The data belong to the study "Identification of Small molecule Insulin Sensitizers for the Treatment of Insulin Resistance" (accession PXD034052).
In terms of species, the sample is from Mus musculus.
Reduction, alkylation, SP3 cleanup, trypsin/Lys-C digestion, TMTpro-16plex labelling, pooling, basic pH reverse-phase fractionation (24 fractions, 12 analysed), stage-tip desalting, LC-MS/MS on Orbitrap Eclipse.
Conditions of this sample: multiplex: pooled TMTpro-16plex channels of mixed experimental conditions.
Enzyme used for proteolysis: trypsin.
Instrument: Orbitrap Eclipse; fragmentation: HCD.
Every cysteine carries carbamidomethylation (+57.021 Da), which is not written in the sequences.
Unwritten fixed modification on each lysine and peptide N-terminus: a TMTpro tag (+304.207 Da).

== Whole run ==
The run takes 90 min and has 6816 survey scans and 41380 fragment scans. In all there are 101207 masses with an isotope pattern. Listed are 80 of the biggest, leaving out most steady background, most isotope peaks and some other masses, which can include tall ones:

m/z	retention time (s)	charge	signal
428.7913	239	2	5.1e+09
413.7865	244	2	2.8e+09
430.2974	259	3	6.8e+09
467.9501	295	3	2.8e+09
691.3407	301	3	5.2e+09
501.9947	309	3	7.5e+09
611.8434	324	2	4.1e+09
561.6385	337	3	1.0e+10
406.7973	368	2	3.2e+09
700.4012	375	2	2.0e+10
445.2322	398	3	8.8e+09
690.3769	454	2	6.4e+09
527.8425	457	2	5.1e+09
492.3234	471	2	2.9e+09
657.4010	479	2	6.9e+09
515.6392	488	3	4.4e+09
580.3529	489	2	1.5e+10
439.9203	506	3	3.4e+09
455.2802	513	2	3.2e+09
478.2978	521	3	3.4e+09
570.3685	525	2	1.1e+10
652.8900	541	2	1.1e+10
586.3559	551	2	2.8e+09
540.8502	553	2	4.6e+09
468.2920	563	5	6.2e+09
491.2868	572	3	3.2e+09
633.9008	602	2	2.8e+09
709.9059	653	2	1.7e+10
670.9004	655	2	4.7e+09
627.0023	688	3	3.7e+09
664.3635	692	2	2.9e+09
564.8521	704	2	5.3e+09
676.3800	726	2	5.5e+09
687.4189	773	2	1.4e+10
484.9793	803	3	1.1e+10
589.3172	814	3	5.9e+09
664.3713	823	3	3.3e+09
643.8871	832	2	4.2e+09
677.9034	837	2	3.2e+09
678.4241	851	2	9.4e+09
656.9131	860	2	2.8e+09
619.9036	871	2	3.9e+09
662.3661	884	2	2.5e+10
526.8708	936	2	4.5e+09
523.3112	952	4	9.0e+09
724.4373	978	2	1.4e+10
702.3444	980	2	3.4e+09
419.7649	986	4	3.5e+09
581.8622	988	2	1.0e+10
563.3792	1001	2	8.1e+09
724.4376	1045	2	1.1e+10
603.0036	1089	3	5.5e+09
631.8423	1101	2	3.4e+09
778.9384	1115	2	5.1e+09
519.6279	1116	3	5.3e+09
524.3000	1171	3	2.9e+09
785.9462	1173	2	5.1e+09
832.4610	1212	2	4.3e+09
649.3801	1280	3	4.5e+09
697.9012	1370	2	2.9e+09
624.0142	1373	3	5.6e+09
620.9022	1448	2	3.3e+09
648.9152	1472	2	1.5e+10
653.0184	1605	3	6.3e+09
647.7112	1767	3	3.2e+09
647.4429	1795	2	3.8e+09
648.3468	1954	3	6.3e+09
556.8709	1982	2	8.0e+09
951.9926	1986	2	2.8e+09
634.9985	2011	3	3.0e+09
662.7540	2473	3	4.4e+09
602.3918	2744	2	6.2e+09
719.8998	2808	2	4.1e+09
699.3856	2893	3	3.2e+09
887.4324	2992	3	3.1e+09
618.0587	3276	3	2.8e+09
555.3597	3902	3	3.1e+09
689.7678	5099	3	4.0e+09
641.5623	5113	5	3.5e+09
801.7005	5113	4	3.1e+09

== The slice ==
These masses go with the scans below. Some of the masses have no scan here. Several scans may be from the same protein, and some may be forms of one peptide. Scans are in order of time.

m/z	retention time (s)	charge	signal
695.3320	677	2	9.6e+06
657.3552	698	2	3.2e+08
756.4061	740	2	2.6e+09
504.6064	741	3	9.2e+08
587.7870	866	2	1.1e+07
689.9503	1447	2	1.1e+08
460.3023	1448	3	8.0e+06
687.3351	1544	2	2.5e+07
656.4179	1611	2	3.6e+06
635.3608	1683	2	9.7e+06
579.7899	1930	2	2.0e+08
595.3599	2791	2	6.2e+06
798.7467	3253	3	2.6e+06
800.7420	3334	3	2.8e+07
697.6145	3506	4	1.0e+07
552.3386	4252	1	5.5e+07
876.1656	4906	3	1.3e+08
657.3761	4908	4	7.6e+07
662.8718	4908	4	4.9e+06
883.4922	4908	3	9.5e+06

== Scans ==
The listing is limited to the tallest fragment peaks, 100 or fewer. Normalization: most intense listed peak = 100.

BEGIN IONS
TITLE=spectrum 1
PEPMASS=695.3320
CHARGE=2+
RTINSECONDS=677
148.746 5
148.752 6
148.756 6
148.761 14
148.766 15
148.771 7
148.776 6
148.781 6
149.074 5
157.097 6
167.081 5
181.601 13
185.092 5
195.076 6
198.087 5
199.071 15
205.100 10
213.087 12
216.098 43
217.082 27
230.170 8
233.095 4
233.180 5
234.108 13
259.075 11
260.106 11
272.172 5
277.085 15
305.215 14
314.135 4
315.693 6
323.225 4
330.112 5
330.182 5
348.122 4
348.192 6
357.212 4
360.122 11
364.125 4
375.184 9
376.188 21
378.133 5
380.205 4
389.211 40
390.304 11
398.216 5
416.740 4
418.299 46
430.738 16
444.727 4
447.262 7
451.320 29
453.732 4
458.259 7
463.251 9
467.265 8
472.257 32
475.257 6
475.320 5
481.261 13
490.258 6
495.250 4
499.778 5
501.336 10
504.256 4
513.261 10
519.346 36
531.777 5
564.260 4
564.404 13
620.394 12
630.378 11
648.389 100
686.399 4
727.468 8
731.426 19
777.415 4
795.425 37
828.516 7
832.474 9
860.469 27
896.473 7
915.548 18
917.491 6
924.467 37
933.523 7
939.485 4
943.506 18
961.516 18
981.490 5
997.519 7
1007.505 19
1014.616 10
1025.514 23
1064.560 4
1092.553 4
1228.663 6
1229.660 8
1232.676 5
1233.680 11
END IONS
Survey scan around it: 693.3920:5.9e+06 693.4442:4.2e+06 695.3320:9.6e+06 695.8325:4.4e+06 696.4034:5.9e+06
Potential peptides:
- LTEM(+15.99)ETMQS: 99%
Annotated peaks: 234.108 is y2+ +QS; 418.299 is b1+ +L; 519.346 is b2+ +T; 648.389 is b3+ +E; 795.425 is b4+ +M(+15.99); 924.467 is b5+ +E; 1025.514 is b6+ +T; 216.098 is y2-H2O+; 217.082 is y2-NH3+; 348.122 is y3-NH3+; 501.336 is b2-H2O+; 630.378 is b3-H2O+; 731.426 is b4-CH4SO+; 777.415 is b4-H2O+; 860.469 is b5-CH4SO+; 961.516 is b6-CH4SO+; 1007.505 is b6-H2O+; 1092.553 is b7-CH4SO+; 390.304 is a1+; 620.394 is a3+; 896.473 is a5+; 997.519 is a6+; 360.122 is int TEM(+15.99)-H2O; 378.133 is int TEM(+15.99); 305.215 is tag ion

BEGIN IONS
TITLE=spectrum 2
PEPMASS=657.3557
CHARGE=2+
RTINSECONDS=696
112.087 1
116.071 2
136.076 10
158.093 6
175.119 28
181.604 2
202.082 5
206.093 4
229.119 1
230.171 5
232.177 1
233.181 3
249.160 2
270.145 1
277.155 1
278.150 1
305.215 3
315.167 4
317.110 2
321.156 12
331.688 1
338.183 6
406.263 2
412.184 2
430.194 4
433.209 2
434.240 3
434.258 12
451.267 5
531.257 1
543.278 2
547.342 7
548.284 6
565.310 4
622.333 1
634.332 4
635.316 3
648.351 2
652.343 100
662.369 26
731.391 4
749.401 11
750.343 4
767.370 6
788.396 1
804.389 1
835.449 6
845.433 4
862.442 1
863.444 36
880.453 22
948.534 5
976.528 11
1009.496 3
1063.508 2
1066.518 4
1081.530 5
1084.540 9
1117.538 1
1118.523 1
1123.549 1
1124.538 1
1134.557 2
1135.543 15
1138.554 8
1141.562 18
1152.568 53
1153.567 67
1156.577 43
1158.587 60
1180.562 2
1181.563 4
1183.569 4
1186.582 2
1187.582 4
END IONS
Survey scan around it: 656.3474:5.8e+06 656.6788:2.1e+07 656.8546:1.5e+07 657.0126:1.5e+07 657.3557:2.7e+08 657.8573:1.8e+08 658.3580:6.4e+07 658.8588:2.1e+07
Potential peptides:
- ELDSNLYR: 99%
Annotated peaks: 175.119 is y1+ +R; 338.183 is y2+ +Y; 451.267 is y3+ +L; 565.310 is y4+ +N; 652.343 is y5+ +S; 767.370 is y6+ +D; 880.453 is y7+ +L; 434.258 is b1+ +E; 547.342 is b2+ +L; 662.369 is b3+ +D; 749.401 is b4+ +S; 863.444 is b5+ +N; 976.528 is b6+ +L; 158.093 is y1-NH3+; 321.156 is y2-NH3+; 434.240 is y3-NH3+; 548.284 is y4-NH3+; 634.332 is y5-H2O+; 635.316 is y5-NH3+; 750.343 is y6-NH3+; 862.442 is y7-H2O+; 731.391 is b4-H2O+; 845.433 is b5-H2O+; 406.263 is a1+; 835.449 is a5+; 948.534 is a6+; 648.351 is p-H2O++; 202.082 is int SN; 229.119 is int LD; 249.160 is int LY-CO; 277.155 is int LY; 315.167 is int SNL; 317.110 is int DSN; 430.194 is int LDSN; 112.087 is imm. R-NH3; 136.076 is imm. Y; 305.215 is tag ion

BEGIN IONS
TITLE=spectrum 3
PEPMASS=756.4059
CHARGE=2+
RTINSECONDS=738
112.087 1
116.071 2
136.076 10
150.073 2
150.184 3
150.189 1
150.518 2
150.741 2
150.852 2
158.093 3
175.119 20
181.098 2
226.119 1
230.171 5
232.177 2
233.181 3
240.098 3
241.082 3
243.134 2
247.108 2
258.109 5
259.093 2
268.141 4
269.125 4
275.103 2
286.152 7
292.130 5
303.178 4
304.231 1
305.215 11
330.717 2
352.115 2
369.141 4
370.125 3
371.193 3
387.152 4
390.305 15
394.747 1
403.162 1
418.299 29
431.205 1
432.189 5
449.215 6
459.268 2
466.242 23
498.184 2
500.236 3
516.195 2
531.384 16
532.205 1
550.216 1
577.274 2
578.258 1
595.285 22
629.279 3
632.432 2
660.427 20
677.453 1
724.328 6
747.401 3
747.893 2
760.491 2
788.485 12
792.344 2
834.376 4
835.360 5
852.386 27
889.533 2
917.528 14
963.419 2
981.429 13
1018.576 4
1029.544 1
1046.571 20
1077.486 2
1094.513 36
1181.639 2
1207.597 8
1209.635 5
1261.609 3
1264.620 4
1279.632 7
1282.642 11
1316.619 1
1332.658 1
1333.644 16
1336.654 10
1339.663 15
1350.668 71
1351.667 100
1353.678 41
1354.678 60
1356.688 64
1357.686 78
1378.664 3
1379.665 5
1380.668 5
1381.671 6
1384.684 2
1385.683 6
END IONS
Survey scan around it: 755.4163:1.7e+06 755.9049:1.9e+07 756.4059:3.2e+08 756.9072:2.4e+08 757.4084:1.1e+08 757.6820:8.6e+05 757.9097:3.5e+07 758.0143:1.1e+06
Potential peptides:
- ILEQEEYQR: 99%
Annotated peaks: 175.119 is y1+ +R; 303.178 is y2+ +Q; 466.242 is y3+ +Y; 595.285 is y4+ +E; 724.328 is y5+ +E; 852.386 is y6+ +Q; 981.429 is y7+ +E; 1094.513 is y8+ +L; 418.299 is b1+ +I; 531.384 is b2+ +L; 660.427 is b3+ +E; 788.485 is b4+ +Q; 917.528 is b5+ +E; 1046.571 is b6+ +E; 1209.635 is b7+ +Y; 158.093 is y1-NH3+; 286.152 is y2-NH3+; 449.215 is y3-NH3+; 577.274 is y4-H2O+; 578.258 is y4-NH3+; 834.376 is y6-H2O+; 835.360 is y6-NH3+; 963.419 is y7-H2O+; 1077.486 is y8-NH3+; 1029.544 is b6-NH3+; 390.305 is a1+; 632.432 is a3+; 760.491 is a4+; 889.533 is a5+; 1018.576 is a6+; 1181.639 is a7+; 747.401 is p-H2O++; 747.893 is p-NH3++; 369.141 is int EQE-H2O; 371.193 is int LEQ; 387.152 is int EQE; 500.236 is int LEQE; 516.195 is int EQEE; 550.216 is int QEEY; 112.087 is imm. R-NH3; 136.076 is imm. Y; 305.215 is tag ion

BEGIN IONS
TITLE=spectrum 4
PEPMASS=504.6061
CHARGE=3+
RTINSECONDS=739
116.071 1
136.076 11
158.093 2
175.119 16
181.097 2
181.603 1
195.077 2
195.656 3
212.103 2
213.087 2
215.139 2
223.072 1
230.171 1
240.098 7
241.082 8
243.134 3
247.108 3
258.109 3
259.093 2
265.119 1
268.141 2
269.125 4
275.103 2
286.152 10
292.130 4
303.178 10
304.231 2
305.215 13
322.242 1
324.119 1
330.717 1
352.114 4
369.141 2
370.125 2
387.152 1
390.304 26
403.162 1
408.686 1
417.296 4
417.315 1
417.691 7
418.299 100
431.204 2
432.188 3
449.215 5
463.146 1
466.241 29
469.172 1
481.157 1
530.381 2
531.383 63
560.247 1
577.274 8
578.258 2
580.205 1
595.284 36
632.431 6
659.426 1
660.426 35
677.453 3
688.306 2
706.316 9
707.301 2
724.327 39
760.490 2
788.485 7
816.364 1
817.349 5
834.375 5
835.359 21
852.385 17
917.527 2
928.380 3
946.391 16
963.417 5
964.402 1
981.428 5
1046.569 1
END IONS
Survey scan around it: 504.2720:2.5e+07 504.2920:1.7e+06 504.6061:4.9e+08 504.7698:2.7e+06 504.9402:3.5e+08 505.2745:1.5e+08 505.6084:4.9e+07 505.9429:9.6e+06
The same neutral mass as scan 3, at another charge and at about the same time. Recurring here: that scan's b6+, y1+, y2+, y3+, y4+, y5+, y6+ and y7+.
Potential peptides:
- ILEQEEYQR: 99%
Annotated peaks: 175.119 is y1+ +R; 303.178 is y2+ +Q; 466.241 is y3+ +Y; 595.284 is y4+ +E; 724.327 is y5+ +E; 852.385 is y6+ +Q; 981.428 is y7+ +E; 418.299 is b1+ +I; 531.383 is b2+ +L; 660.426 is b3+ +E; 788.485 is b4+ +Q; 917.527 is b5+ +E; 1046.569 is b6+ +E; 158.093 is y1-NH3+; 286.152 is y2-NH3+; 449.215 is y3-NH3+; 577.274 is y4-H2O+; 578.258 is y4-NH3+; 706.316 is y5-H2O+; 707.301 is y5-NH3+; 834.375 is y6-H2O+; 835.359 is y6-NH3+; 417.691 is y6-H2O++; 963.417 is y7-H2O+; 964.402 is y7-NH3+; 390.304 is a1+; 632.431 is a3+; 760.490 is a4+; 215.139 is int LE-CO; 240.098 is int EQ-H2O; 241.082 is int EE-H2O; 243.134 is int LE; 258.109 is int EQ; 259.093 is int EE; 292.130 is int YQ; 369.141 is int EQE-H2O; 387.152 is int EQE; 136.076 is imm. Y; 305.215 is tag ion

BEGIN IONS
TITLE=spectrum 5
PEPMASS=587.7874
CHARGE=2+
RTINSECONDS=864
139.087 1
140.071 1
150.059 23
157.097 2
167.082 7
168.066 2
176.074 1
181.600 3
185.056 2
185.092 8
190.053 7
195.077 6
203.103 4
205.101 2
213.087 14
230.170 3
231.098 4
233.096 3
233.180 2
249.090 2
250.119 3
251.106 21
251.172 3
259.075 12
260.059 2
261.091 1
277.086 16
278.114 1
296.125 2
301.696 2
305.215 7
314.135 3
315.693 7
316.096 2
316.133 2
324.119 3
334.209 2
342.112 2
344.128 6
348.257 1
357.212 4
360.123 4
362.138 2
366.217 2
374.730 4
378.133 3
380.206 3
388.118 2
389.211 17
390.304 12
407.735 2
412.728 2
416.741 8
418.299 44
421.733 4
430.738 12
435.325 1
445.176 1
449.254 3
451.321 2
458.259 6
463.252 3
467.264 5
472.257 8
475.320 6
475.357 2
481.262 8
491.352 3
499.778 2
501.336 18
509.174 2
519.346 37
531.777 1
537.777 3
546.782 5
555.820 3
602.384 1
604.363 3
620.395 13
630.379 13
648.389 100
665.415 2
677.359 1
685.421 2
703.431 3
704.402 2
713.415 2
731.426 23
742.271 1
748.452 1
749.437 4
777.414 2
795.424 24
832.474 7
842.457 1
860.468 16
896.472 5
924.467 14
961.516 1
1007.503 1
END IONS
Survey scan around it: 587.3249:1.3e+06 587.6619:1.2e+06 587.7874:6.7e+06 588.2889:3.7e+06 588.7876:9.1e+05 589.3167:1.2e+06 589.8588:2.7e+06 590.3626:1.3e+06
Against scan 1, the neutral mass is about 215.09 Da lighter. Recurring here: scan 1's b1+, b2+, b3+, b4+ and b5+.
Potential peptides:
- LTEM(+15.99)ETM: 99%
Annotated peaks: 150.059 is y1+ +M; 251.106 is y2+ +T; 418.299 is b1+ +L; 519.346 is b2+ +T; 648.389 is b3+ +E; 795.424 is b4+ +M(+15.99); 924.467 is b5+ +E; 233.096 is y2-H2O+; 362.138 is y3-H2O+; 509.174 is y4-H2O+; 501.336 is b2-H2O+; 630.379 is b3-H2O+; 731.426 is b4-CH4SO+; 777.414 is b4-H2O+; 860.468 is b5-CH4SO+; 961.516 is b6-CH4SO+; 1007.503 is b6-H2O+; 390.304 is a1+; 491.352 is a2+; 620.395 is a3+; 896.472 is a5+; 203.103 is int TE-CO; 213.087 is int TE-H2O; 231.098 is int TE; 249.090 is int EM(+15.99)-CO; 259.075 is int EM(+15.99)-H2O; 277.086 is int EM(+15.99); 360.123 is int TEM(+15.99)-H2O; 378.133 is int TEM(+15.99); 305.215 is tag ion

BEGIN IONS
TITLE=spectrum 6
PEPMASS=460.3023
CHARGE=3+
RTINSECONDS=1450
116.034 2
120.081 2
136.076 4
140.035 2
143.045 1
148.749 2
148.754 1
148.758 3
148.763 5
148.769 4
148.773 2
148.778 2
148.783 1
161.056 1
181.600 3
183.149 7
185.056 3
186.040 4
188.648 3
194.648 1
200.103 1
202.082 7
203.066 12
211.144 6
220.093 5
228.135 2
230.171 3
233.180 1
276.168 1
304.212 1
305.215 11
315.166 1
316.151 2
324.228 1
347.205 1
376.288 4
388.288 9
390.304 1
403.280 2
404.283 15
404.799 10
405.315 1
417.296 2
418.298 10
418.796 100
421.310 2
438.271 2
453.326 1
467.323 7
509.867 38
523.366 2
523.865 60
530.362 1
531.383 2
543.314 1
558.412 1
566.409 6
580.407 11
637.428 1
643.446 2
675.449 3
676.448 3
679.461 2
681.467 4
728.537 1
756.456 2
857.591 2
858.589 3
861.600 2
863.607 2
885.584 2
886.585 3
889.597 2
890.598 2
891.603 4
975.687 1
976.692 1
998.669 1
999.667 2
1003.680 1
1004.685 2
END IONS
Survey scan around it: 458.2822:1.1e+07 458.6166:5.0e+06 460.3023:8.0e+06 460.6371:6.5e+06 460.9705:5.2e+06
Potential peptides:
- VKPLLNS: 99%
Annotated peaks: 220.093 is y2+ +NS; 543.314 is y5+ +PLL; 404.283 is b1+ +V; 418.796 is b2++ +K; 467.323 is b3++ +P; 523.865 is b4++ +L; 580.407 is b5++ +L; 637.428 is b6++ +N; 202.082 is y2-H2O+; 203.066 is y2-NH3+; 315.166 is y3-H2O+; 316.151 is y3-NH3+; 376.288 is a1+; 183.149 is int PL-CO; 211.144 is int PL; 228.135 is int LN; 324.228 is int PLL; 438.271 is int PLLN; 530.362 is int KP; 643.446 is int KPL; 305.215 is tag ion

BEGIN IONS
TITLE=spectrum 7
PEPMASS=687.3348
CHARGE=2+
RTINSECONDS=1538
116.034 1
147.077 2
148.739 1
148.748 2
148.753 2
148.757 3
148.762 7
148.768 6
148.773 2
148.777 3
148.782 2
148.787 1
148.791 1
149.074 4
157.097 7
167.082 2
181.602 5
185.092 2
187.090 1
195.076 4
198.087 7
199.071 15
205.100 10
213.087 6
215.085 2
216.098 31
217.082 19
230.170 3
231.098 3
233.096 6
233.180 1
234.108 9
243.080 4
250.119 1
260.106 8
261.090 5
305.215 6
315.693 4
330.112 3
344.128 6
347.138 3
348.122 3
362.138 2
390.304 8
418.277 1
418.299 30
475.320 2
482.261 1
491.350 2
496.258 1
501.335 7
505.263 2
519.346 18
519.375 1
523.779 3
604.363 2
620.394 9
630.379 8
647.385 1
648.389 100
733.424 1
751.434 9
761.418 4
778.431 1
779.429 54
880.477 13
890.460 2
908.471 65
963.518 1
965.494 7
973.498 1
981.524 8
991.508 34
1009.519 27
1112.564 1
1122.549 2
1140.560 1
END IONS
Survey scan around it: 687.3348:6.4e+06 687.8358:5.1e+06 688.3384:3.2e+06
Compared with scan 1, the neutral mass is about 15.99 Da lighter. Shared peaks include scan 1's b1+, b2+, b3+ and y2+. Moved by the same mass: that scan's b4+ to 779.429, b5+ to 908.471, b6+ to 1009.519.
Potential peptides:
- LTEMETMQS: 99%
Annotated peaks: 234.108 is y2+ +QS; 418.299 is b1+ +L; 519.346 is b2+ +T; 648.389 is b3+ +E; 779.429 is b4+ +M; 908.471 is b5+ +E; 1009.519 is b6+ +T; 1140.560 is b7+ +M; 216.098 is y2-H2O+; 217.082 is y2-NH3+; 347.138 is y3-H2O+; 348.122 is y3-NH3+; 501.335 is b2-H2O+; 630.379 is b3-H2O+; 761.418 is b4-H2O+; 890.460 is b5-H2O+; 991.508 is b6-H2O+; 1122.549 is b7-H2O+; 390.304 is a1+; 491.350 is a2+; 620.394 is a3+; 751.434 is a4+; 880.477 is a5+; 981.524 is a6+; 1112.564 is a7+; 205.100 is int TM-CO; 213.087 is int TE-H2O; 215.085 is int TM-H2O; 231.098 is int TE; 233.096 is int TM; 243.080 is int EM-H2O; 260.106 is int MQ; 261.090 is int EM; 344.128 is int TEM-H2O; 362.138 is int TEM; 305.215 is tag ion

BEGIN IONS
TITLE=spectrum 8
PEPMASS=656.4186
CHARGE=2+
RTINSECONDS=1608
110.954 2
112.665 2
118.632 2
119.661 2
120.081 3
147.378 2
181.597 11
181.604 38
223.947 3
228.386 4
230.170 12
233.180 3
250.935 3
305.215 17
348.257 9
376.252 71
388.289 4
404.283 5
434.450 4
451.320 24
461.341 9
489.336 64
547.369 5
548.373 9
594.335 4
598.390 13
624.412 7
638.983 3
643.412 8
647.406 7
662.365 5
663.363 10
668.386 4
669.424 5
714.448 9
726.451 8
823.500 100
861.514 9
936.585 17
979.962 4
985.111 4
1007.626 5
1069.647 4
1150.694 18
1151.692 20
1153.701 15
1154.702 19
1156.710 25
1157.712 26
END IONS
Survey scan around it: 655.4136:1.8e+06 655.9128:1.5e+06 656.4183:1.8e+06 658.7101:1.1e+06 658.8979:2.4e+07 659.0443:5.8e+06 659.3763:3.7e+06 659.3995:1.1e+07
Potential peptides:
- ALPGAFK: 99%
Annotated peaks: 451.320 is y1+ +K; 598.390 is y2+ +F; 669.424 is y3+ +A; 726.451 is y4+ +G; 823.500 is y5+ +P; 936.585 is y6+ +L; 376.252 is b1+ +A; 489.336 is b2+ +L; 643.412 is b4+ +PG; 714.448 is b5+ +A; 861.514 is b6+ +F; 348.257 is a1+; 461.341 is a2+; 120.081 is imm. F; 305.215 is tag ion

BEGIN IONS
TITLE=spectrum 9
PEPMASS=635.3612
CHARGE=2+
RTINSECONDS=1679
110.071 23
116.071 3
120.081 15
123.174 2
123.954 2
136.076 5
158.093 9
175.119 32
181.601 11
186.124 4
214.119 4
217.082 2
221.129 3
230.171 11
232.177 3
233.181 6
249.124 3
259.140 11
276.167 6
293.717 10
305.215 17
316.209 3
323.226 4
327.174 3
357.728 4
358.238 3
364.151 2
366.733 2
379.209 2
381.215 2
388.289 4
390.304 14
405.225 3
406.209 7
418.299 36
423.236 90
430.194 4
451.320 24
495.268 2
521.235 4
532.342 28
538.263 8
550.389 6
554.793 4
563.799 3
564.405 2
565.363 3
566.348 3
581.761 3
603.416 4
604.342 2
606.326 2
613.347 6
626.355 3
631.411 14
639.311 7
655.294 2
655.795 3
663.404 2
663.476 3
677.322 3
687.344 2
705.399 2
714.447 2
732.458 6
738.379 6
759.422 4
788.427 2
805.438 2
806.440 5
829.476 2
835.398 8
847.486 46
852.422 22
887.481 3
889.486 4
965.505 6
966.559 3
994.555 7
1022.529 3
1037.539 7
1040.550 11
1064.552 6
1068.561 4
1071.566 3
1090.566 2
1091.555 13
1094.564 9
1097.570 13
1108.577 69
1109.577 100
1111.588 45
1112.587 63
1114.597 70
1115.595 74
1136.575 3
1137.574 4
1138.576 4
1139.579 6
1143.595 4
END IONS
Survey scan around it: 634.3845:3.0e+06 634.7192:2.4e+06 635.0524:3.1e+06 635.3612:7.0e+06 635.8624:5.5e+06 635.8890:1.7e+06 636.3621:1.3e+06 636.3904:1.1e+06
Potential peptides:
- INVTDFTR: 99%
Annotated peaks: 175.119 is y1+ +R; 276.167 is y2+ +T; 423.236 is y3+ +F; 538.263 is y4+ +D; 639.311 is y5+ +T; 738.379 is y6+ +V; 852.422 is y7+ +N; 418.299 is b1+ +I; 532.342 is b2+ +N; 631.411 is b3+ +V; 732.458 is b4+ +T; 847.486 is b5+ +D; 994.555 is b6+ +F; 158.093 is y1-NH3+; 259.140 is y2-NH3+; 405.225 is y3-H2O+; 406.209 is y3-NH3+; 521.235 is y4-NH3+; 835.398 is y7-NH3+; 714.447 is b4-H2O+; 829.476 is b5-H2O+; 390.304 is a1+; 603.416 is a3+; 966.559 is a6+; 626.355 is p-H2O++; 364.151 is int TDF; 430.194 is int NVTD; 120.081 is imm. F; 305.215 is tag ion

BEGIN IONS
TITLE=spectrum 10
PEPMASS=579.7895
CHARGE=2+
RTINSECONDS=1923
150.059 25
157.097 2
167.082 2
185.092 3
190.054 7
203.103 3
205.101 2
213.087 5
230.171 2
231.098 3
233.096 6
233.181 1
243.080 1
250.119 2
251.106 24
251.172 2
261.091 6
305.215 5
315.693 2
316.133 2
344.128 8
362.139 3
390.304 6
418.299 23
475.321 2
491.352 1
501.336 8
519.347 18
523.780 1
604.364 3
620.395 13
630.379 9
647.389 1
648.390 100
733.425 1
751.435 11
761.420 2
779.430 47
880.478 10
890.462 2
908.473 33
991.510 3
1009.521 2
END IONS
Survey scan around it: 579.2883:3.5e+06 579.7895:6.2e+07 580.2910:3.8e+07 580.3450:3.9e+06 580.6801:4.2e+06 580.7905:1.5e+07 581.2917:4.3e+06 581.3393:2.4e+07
Compared with scan 5, the neutral mass is about 16.00 Da lighter. The peaks in common include scan 5's b1+, b2+, b3+, y1+ and y2+. Moved by the same mass: scan 5's b4+ to 779.430, b5+ to 908.473.
Potential peptides:
- LTEMETM: 99%
Annotated peaks: 150.059 is y1+ +M; 251.106 is y2+ +T; 418.299 is b1+ +L; 519.347 is b2+ +T; 648.390 is b3+ +E; 779.430 is b4+ +M; 908.473 is b5+ +E; 1009.521 is b6+ +T; 233.096 is y2-H2O+; 362.139 is y3-H2O+; 501.336 is b2-H2O+; 630.379 is b3-H2O+; 761.420 is b4-H2O+; 890.462 is b5-H2O+; 991.510 is b6-H2O+; 390.304 is a1+; 491.352 is a2+; 620.395 is a3+; 751.435 is a4+; 880.478 is a5+; 203.103 is int TE-CO; 213.087 is int TE-H2O; 231.098 is int TE; 243.080 is int EM-H2O; 261.091 is int EM; 305.215 is tag ion

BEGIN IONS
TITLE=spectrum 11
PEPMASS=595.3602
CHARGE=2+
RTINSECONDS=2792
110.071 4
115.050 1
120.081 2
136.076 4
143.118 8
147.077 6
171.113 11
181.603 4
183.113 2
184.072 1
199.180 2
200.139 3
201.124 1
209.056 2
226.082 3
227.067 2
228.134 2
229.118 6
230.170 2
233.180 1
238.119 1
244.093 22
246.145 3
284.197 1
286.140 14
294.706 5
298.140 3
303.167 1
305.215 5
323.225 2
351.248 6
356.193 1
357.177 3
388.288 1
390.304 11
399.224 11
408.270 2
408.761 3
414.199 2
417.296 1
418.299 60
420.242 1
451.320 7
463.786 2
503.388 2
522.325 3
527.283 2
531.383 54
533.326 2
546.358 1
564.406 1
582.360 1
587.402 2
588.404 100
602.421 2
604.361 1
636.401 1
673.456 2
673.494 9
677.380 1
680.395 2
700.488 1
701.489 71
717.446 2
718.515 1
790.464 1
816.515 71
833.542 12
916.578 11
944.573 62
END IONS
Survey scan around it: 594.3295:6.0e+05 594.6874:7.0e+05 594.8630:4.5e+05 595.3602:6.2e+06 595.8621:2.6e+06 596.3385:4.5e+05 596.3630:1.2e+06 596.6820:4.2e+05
Potential peptides:
- IIGLDQVAG: 99%
Annotated peaks: 147.077 is y2+ +AG; 246.145 is y3+ +V; 418.299 is b1+ +I; 531.383 is b2+ +I; 588.404 is b3+ +G; 701.489 is b4+ +L; 816.515 is b5+ +D; 944.573 is b6+ +Q; 228.134 is y3-H2O+; 356.193 is y4-H2O+; 357.177 is y4-NH3+; 390.304 is a1+; 503.388 is a2+; 673.494 is a4+; 916.578 is a6+; 143.118 is int IG-CO; 171.113 is int IG; 201.124 is int LD-CO; 229.118 is int LD; 244.093 is int DQ; 284.197 is int IGL; 286.140 is int GLD; 399.224 is int IGLD; 414.199 is int GLDQ; 305.215 is tag ion

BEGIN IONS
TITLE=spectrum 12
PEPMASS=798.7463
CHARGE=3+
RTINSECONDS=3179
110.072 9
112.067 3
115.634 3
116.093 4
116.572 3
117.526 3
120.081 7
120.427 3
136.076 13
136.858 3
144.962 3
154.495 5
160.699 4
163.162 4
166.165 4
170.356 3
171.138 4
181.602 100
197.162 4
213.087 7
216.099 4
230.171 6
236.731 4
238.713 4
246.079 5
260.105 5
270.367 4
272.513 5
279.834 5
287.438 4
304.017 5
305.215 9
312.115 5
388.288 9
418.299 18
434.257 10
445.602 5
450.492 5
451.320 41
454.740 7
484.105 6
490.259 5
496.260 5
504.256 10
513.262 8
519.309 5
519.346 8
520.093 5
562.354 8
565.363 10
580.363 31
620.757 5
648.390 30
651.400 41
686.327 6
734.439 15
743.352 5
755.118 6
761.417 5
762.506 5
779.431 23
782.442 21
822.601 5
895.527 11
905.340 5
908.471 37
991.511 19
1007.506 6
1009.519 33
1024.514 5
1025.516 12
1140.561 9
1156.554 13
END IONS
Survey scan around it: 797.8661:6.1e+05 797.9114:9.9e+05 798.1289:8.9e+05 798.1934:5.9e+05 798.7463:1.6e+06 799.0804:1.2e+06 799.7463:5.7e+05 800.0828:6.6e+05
Relative to scan 1, the neutral mass is about 1004.57 Da heavier. The peaks in common include that scan's b1+, b2+ and b3+.
Potential peptides:
- LTEMETM(+15.99)QSQLMAEK: 99%
Annotated peaks: 451.320 is y1+ +K; 580.363 is y2+ +E; 651.400 is y3+ +A; 782.442 is y4+ +M; 895.527 is y5+ +L; 418.299 is b1+ +L; 519.346 is b2+ +T; 648.390 is b3+ +E; 779.431 is b4+ +M; 908.471 is b5+ +E; 1009.519 is b6+ +T; 1156.554 is b7+ +M(+15.99); 562.354 is y2-H2O+; 761.417 is b4-H2O+; 991.511 is b6-H2O+; 216.099 is int QS; 305.215 is tag ion

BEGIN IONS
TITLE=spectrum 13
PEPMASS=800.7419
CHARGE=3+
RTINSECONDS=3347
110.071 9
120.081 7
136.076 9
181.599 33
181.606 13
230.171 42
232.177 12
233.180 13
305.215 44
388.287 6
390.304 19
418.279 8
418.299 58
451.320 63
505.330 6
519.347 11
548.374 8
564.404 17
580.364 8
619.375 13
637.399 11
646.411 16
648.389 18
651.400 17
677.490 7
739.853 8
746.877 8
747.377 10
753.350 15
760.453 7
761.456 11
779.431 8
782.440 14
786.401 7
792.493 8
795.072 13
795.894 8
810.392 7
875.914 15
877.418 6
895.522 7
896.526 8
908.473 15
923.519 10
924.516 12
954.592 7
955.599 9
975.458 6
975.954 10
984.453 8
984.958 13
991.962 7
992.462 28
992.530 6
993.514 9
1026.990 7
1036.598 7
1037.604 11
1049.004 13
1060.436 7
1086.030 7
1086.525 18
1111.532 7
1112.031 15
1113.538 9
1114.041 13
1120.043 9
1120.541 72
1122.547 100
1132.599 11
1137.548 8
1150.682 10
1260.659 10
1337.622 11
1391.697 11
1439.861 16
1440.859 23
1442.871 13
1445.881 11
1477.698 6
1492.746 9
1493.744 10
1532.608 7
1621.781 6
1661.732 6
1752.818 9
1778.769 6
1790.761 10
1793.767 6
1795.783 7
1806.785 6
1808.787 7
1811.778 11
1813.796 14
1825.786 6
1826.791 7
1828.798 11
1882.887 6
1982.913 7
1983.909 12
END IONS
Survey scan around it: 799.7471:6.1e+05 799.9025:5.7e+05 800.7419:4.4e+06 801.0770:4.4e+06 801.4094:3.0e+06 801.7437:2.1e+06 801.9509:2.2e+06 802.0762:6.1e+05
Potential peptides: no confident match

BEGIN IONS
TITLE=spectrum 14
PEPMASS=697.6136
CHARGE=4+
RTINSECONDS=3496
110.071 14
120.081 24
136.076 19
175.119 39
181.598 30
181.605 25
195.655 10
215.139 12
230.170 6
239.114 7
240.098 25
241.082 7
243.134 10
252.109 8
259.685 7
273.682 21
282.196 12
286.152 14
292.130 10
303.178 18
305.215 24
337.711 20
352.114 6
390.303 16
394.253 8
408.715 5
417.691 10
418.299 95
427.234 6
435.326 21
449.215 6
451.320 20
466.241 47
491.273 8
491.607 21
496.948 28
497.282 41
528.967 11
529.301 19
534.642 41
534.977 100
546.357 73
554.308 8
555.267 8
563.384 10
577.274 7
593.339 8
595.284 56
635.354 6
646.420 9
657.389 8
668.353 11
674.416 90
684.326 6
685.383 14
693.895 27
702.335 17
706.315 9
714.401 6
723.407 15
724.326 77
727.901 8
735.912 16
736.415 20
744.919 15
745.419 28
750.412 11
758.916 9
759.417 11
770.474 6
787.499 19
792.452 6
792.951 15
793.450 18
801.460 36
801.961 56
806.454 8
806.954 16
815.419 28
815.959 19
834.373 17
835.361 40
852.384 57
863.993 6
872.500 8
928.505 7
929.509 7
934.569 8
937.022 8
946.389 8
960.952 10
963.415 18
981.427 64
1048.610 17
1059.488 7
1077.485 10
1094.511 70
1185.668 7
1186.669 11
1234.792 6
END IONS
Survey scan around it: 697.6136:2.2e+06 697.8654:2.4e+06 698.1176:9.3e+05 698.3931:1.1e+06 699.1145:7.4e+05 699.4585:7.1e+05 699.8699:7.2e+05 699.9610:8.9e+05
Compared with scan 3, the neutral mass is about 1275.63 Da heavier. The peaks in common include that scan's y1+, y2+, y3+, y4+, y5+, y6+, y7+ and y8+.
Potential peptides:
- LQQLFNHTM(+15.99)FILEQEEYQR: 90%
Annotated peaks: 175.119 is y1+ +R; 303.178 is y2+ +Q; 466.241 is y3+ +Y; 595.284 is y4+ +E; 724.326 is y5+ +E; 852.384 is y6+ +Q; 981.427 is y7+ +E; 1094.511 is y8+ +L; 418.299 is b1+ +L; 546.357 is b2+ +Q; 674.416 is b3+ +Q; 787.499 is b4+ +L; 934.569 is b5+ +F; 1048.610 is b6+ +N; 1185.668 is b7+ +H; 593.339 is b7++; 286.152 is y2-NH3+; 449.215 is y3-NH3+; 577.274 is y4-H2O+; 706.315 is y5-H2O+; 834.373 is y6-H2O+; 835.361 is y6-NH3+; 417.691 is y6-H2O++; 963.415 is y7-H2O+; 1077.485 is y8-NH3+; 657.389 is b3-NH3+; 770.474 is b4-NH3+; 635.354 is b8-NH3++; 390.303 is a1+; 646.420 is a3+; 215.139 is int LE-CO; 239.114 is int HT; 243.134 is int LE; 252.109 is int NH; 292.130 is int YQ; 110.071 is imm. H; 120.081 is imm. F; 136.076 is imm. Y; 305.215 is tag ion

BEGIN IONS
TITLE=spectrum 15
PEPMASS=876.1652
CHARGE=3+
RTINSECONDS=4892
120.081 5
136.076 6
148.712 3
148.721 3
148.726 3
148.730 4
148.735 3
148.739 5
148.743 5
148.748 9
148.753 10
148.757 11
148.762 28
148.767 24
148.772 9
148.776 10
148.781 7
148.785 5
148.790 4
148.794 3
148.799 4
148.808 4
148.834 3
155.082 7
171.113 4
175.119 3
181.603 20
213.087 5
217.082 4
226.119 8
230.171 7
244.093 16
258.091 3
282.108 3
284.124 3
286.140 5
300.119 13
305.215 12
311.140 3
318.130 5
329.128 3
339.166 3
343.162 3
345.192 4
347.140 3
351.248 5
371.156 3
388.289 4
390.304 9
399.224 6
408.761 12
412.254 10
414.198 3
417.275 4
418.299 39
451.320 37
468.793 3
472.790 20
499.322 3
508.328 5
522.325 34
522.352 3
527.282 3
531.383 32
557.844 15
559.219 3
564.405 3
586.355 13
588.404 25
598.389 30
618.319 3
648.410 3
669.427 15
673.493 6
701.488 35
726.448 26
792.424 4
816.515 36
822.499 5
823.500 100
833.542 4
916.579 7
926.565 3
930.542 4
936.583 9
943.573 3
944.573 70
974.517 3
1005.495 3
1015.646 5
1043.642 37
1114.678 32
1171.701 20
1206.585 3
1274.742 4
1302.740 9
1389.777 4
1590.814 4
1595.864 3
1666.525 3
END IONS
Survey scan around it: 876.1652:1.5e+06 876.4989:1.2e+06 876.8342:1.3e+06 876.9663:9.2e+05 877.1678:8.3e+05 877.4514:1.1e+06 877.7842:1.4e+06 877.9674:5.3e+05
Relative to scan 8, this peptide measures about 1314.65 Da heavier. Recurring here: that scan's y1+, y2+, y3+, y4+, y5+ and y6+.
Potential peptides:
- IIGLDQVAGMSETALPGAFK: 99%
Annotated peaks: 451.320 is y1+ +K; 598.389 is y2+ +F; 669.427 is y3+ +A; 726.448 is y4+ +G; 823.500 is y5+ +P; 412.254 is y5++; 936.583 is y6+ +L; 468.793 is y6++; 792.424 is y13++; 418.299 is b1+ +I; 531.383 is b2+ +I; 588.404 is b3+ +G; 701.488 is b4+ +L; 816.515 is b5+ +D; 944.573 is b6+ +Q; 1043.642 is b7+ +V; 1114.678 is b8+ +A; 1171.701 is b9+ +G; 1302.740 is b10+ +M; 1389.777 is b11+ +S; 926.565 is b6-H2O+; 390.304 is a1+; 673.493 is a4+; 916.579 is a6+; 1015.646 is a7+; 1274.742 is a10+; 155.082 is int PG; 171.113 is int IG; 217.082 is int SE; 226.119 is int PGA; 244.093 is int DQ; 286.140 is int GLD; 300.119 is int SET-H2O; 318.130 is int SET; 343.162 is int DQV; 347.140 is int AGMS; 399.224 is int IGLD; 414.198 is int GLDQ; 120.081 is imm. F; 305.215 is tag ion

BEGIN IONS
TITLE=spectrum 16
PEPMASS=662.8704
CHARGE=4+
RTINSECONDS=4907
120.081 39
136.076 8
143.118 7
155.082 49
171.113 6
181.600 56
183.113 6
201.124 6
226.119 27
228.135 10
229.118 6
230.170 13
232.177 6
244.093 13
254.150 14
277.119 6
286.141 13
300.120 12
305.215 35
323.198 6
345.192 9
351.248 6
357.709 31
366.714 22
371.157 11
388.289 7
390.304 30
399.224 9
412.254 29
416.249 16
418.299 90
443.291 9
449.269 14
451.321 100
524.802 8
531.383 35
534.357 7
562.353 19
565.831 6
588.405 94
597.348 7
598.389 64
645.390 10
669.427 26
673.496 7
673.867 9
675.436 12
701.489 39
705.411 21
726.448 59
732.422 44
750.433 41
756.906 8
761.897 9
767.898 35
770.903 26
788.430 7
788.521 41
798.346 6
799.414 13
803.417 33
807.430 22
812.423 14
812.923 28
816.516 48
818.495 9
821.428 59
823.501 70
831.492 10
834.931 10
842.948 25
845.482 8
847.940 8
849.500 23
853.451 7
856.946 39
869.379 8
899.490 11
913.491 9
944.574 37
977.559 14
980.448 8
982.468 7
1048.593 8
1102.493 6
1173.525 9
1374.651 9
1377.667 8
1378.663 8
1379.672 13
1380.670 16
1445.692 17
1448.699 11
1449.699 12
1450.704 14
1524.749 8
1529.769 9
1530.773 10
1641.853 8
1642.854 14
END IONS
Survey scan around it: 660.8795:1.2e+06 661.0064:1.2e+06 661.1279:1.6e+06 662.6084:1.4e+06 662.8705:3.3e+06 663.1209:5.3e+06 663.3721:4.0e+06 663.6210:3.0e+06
Compared with scan 15, this peptide measures about 21.98 Da heavier. Recurring here: that scan's b5+, b6+, y1+, y2+, y3+, y4+, y5+ and y5++. Moved by the same mass, divided by the ion's charge: that scan's y13++ to 803.417.
Potential peptides:
- IIGLDQVAGMSETALPGAFK with a sodium ion in place of a proton (+21.982 Da); the site is not settled: 90%
Annotated peaks: 451.321 is y1+ +K; 598.389 is y2+ +F; 669.427 is y3+ +A; 726.448 is y4+ +G; 823.501 is y5+ +P; 412.254 is y5++; 673.867 is y10++; 767.898 is y12++ +GM; 803.417 is y13++ +A; 418.299 is b1+ +I; 531.383 is b2+ +I; 588.405 is b3+ +G; 701.489 is b4+ +L; 816.516 is b5+ +D; 944.574 is b6+ +Q; 1641.853 is b13+; 390.304 is a1+; 673.496 is a4+; 788.521 is a5+; 143.118 is int IG-CO; 155.082 is int PG; 171.113 is int IG; 201.124 is int LD-CO; 226.119 is int PGA; 228.135 is int QV; 229.118 is int LD; 244.093 is int DQ; 286.141 is int GLD; 399.224 is int IGLD; 120.081 is imm. F; 305.215 is tag ion; 1642.854 is b13+ isotope

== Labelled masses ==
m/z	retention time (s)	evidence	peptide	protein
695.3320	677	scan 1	LTEM(+15.99)ETMQS	Myh9
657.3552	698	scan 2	ELDSNLYR	Myh9
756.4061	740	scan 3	ILEQEEYQR	Myh9 (or a close relative)
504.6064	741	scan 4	ILEQEEYQR	Myh9 (or a close relative)
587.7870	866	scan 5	LTEM(+15.99)ETM	Myh9
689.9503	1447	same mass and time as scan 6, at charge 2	VKPLLNS	Myh9
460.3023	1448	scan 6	VKPLLNS	Myh9
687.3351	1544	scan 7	LTEMETMQS	Myh9
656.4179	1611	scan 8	ALPGAFK	Myh9
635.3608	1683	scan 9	INVTDFTR	Myh9 (or a close relative)
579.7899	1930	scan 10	LTEMETM	Myh9
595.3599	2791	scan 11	IIGLDQVAG	Myh9
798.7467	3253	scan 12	LTEMETM(+15.99)QSQLMAEK	Myh9
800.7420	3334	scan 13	no label	-
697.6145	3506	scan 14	LQQLFNHTM(+15.99)FILEQEEYQR	Myh9 (or a close relative)
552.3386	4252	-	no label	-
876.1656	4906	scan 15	IIGLDQVAGMSETALPGAFK	Myh9
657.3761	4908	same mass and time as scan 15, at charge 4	IIGLDQVAGMSETALPGAFK	Myh9
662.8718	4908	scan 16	IIGLDQVAGMSETALPGAFK with a sodium ion in place of a proton (+21.982 Da); the site is not settled	Myh9
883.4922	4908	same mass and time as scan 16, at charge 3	IIGLDQVAGMSETALPGAFK and a sodium ion in place of a proton (+21.982 Da), position not fixed by the fragments	Myh9

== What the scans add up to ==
- Scans 1, 2, 3, 4, 5, 6, 7, 8, 9, 10, 11, 12, 14, 15 and 16: 11 peptides of Myosin-9 (Myh9, Q8VDD5). These scans cover residues 380-387, 476-494, 618-637, 748-755, 834-840 and 868-882 of its 1960 residues. 3 of the peptides could also come from a close relative.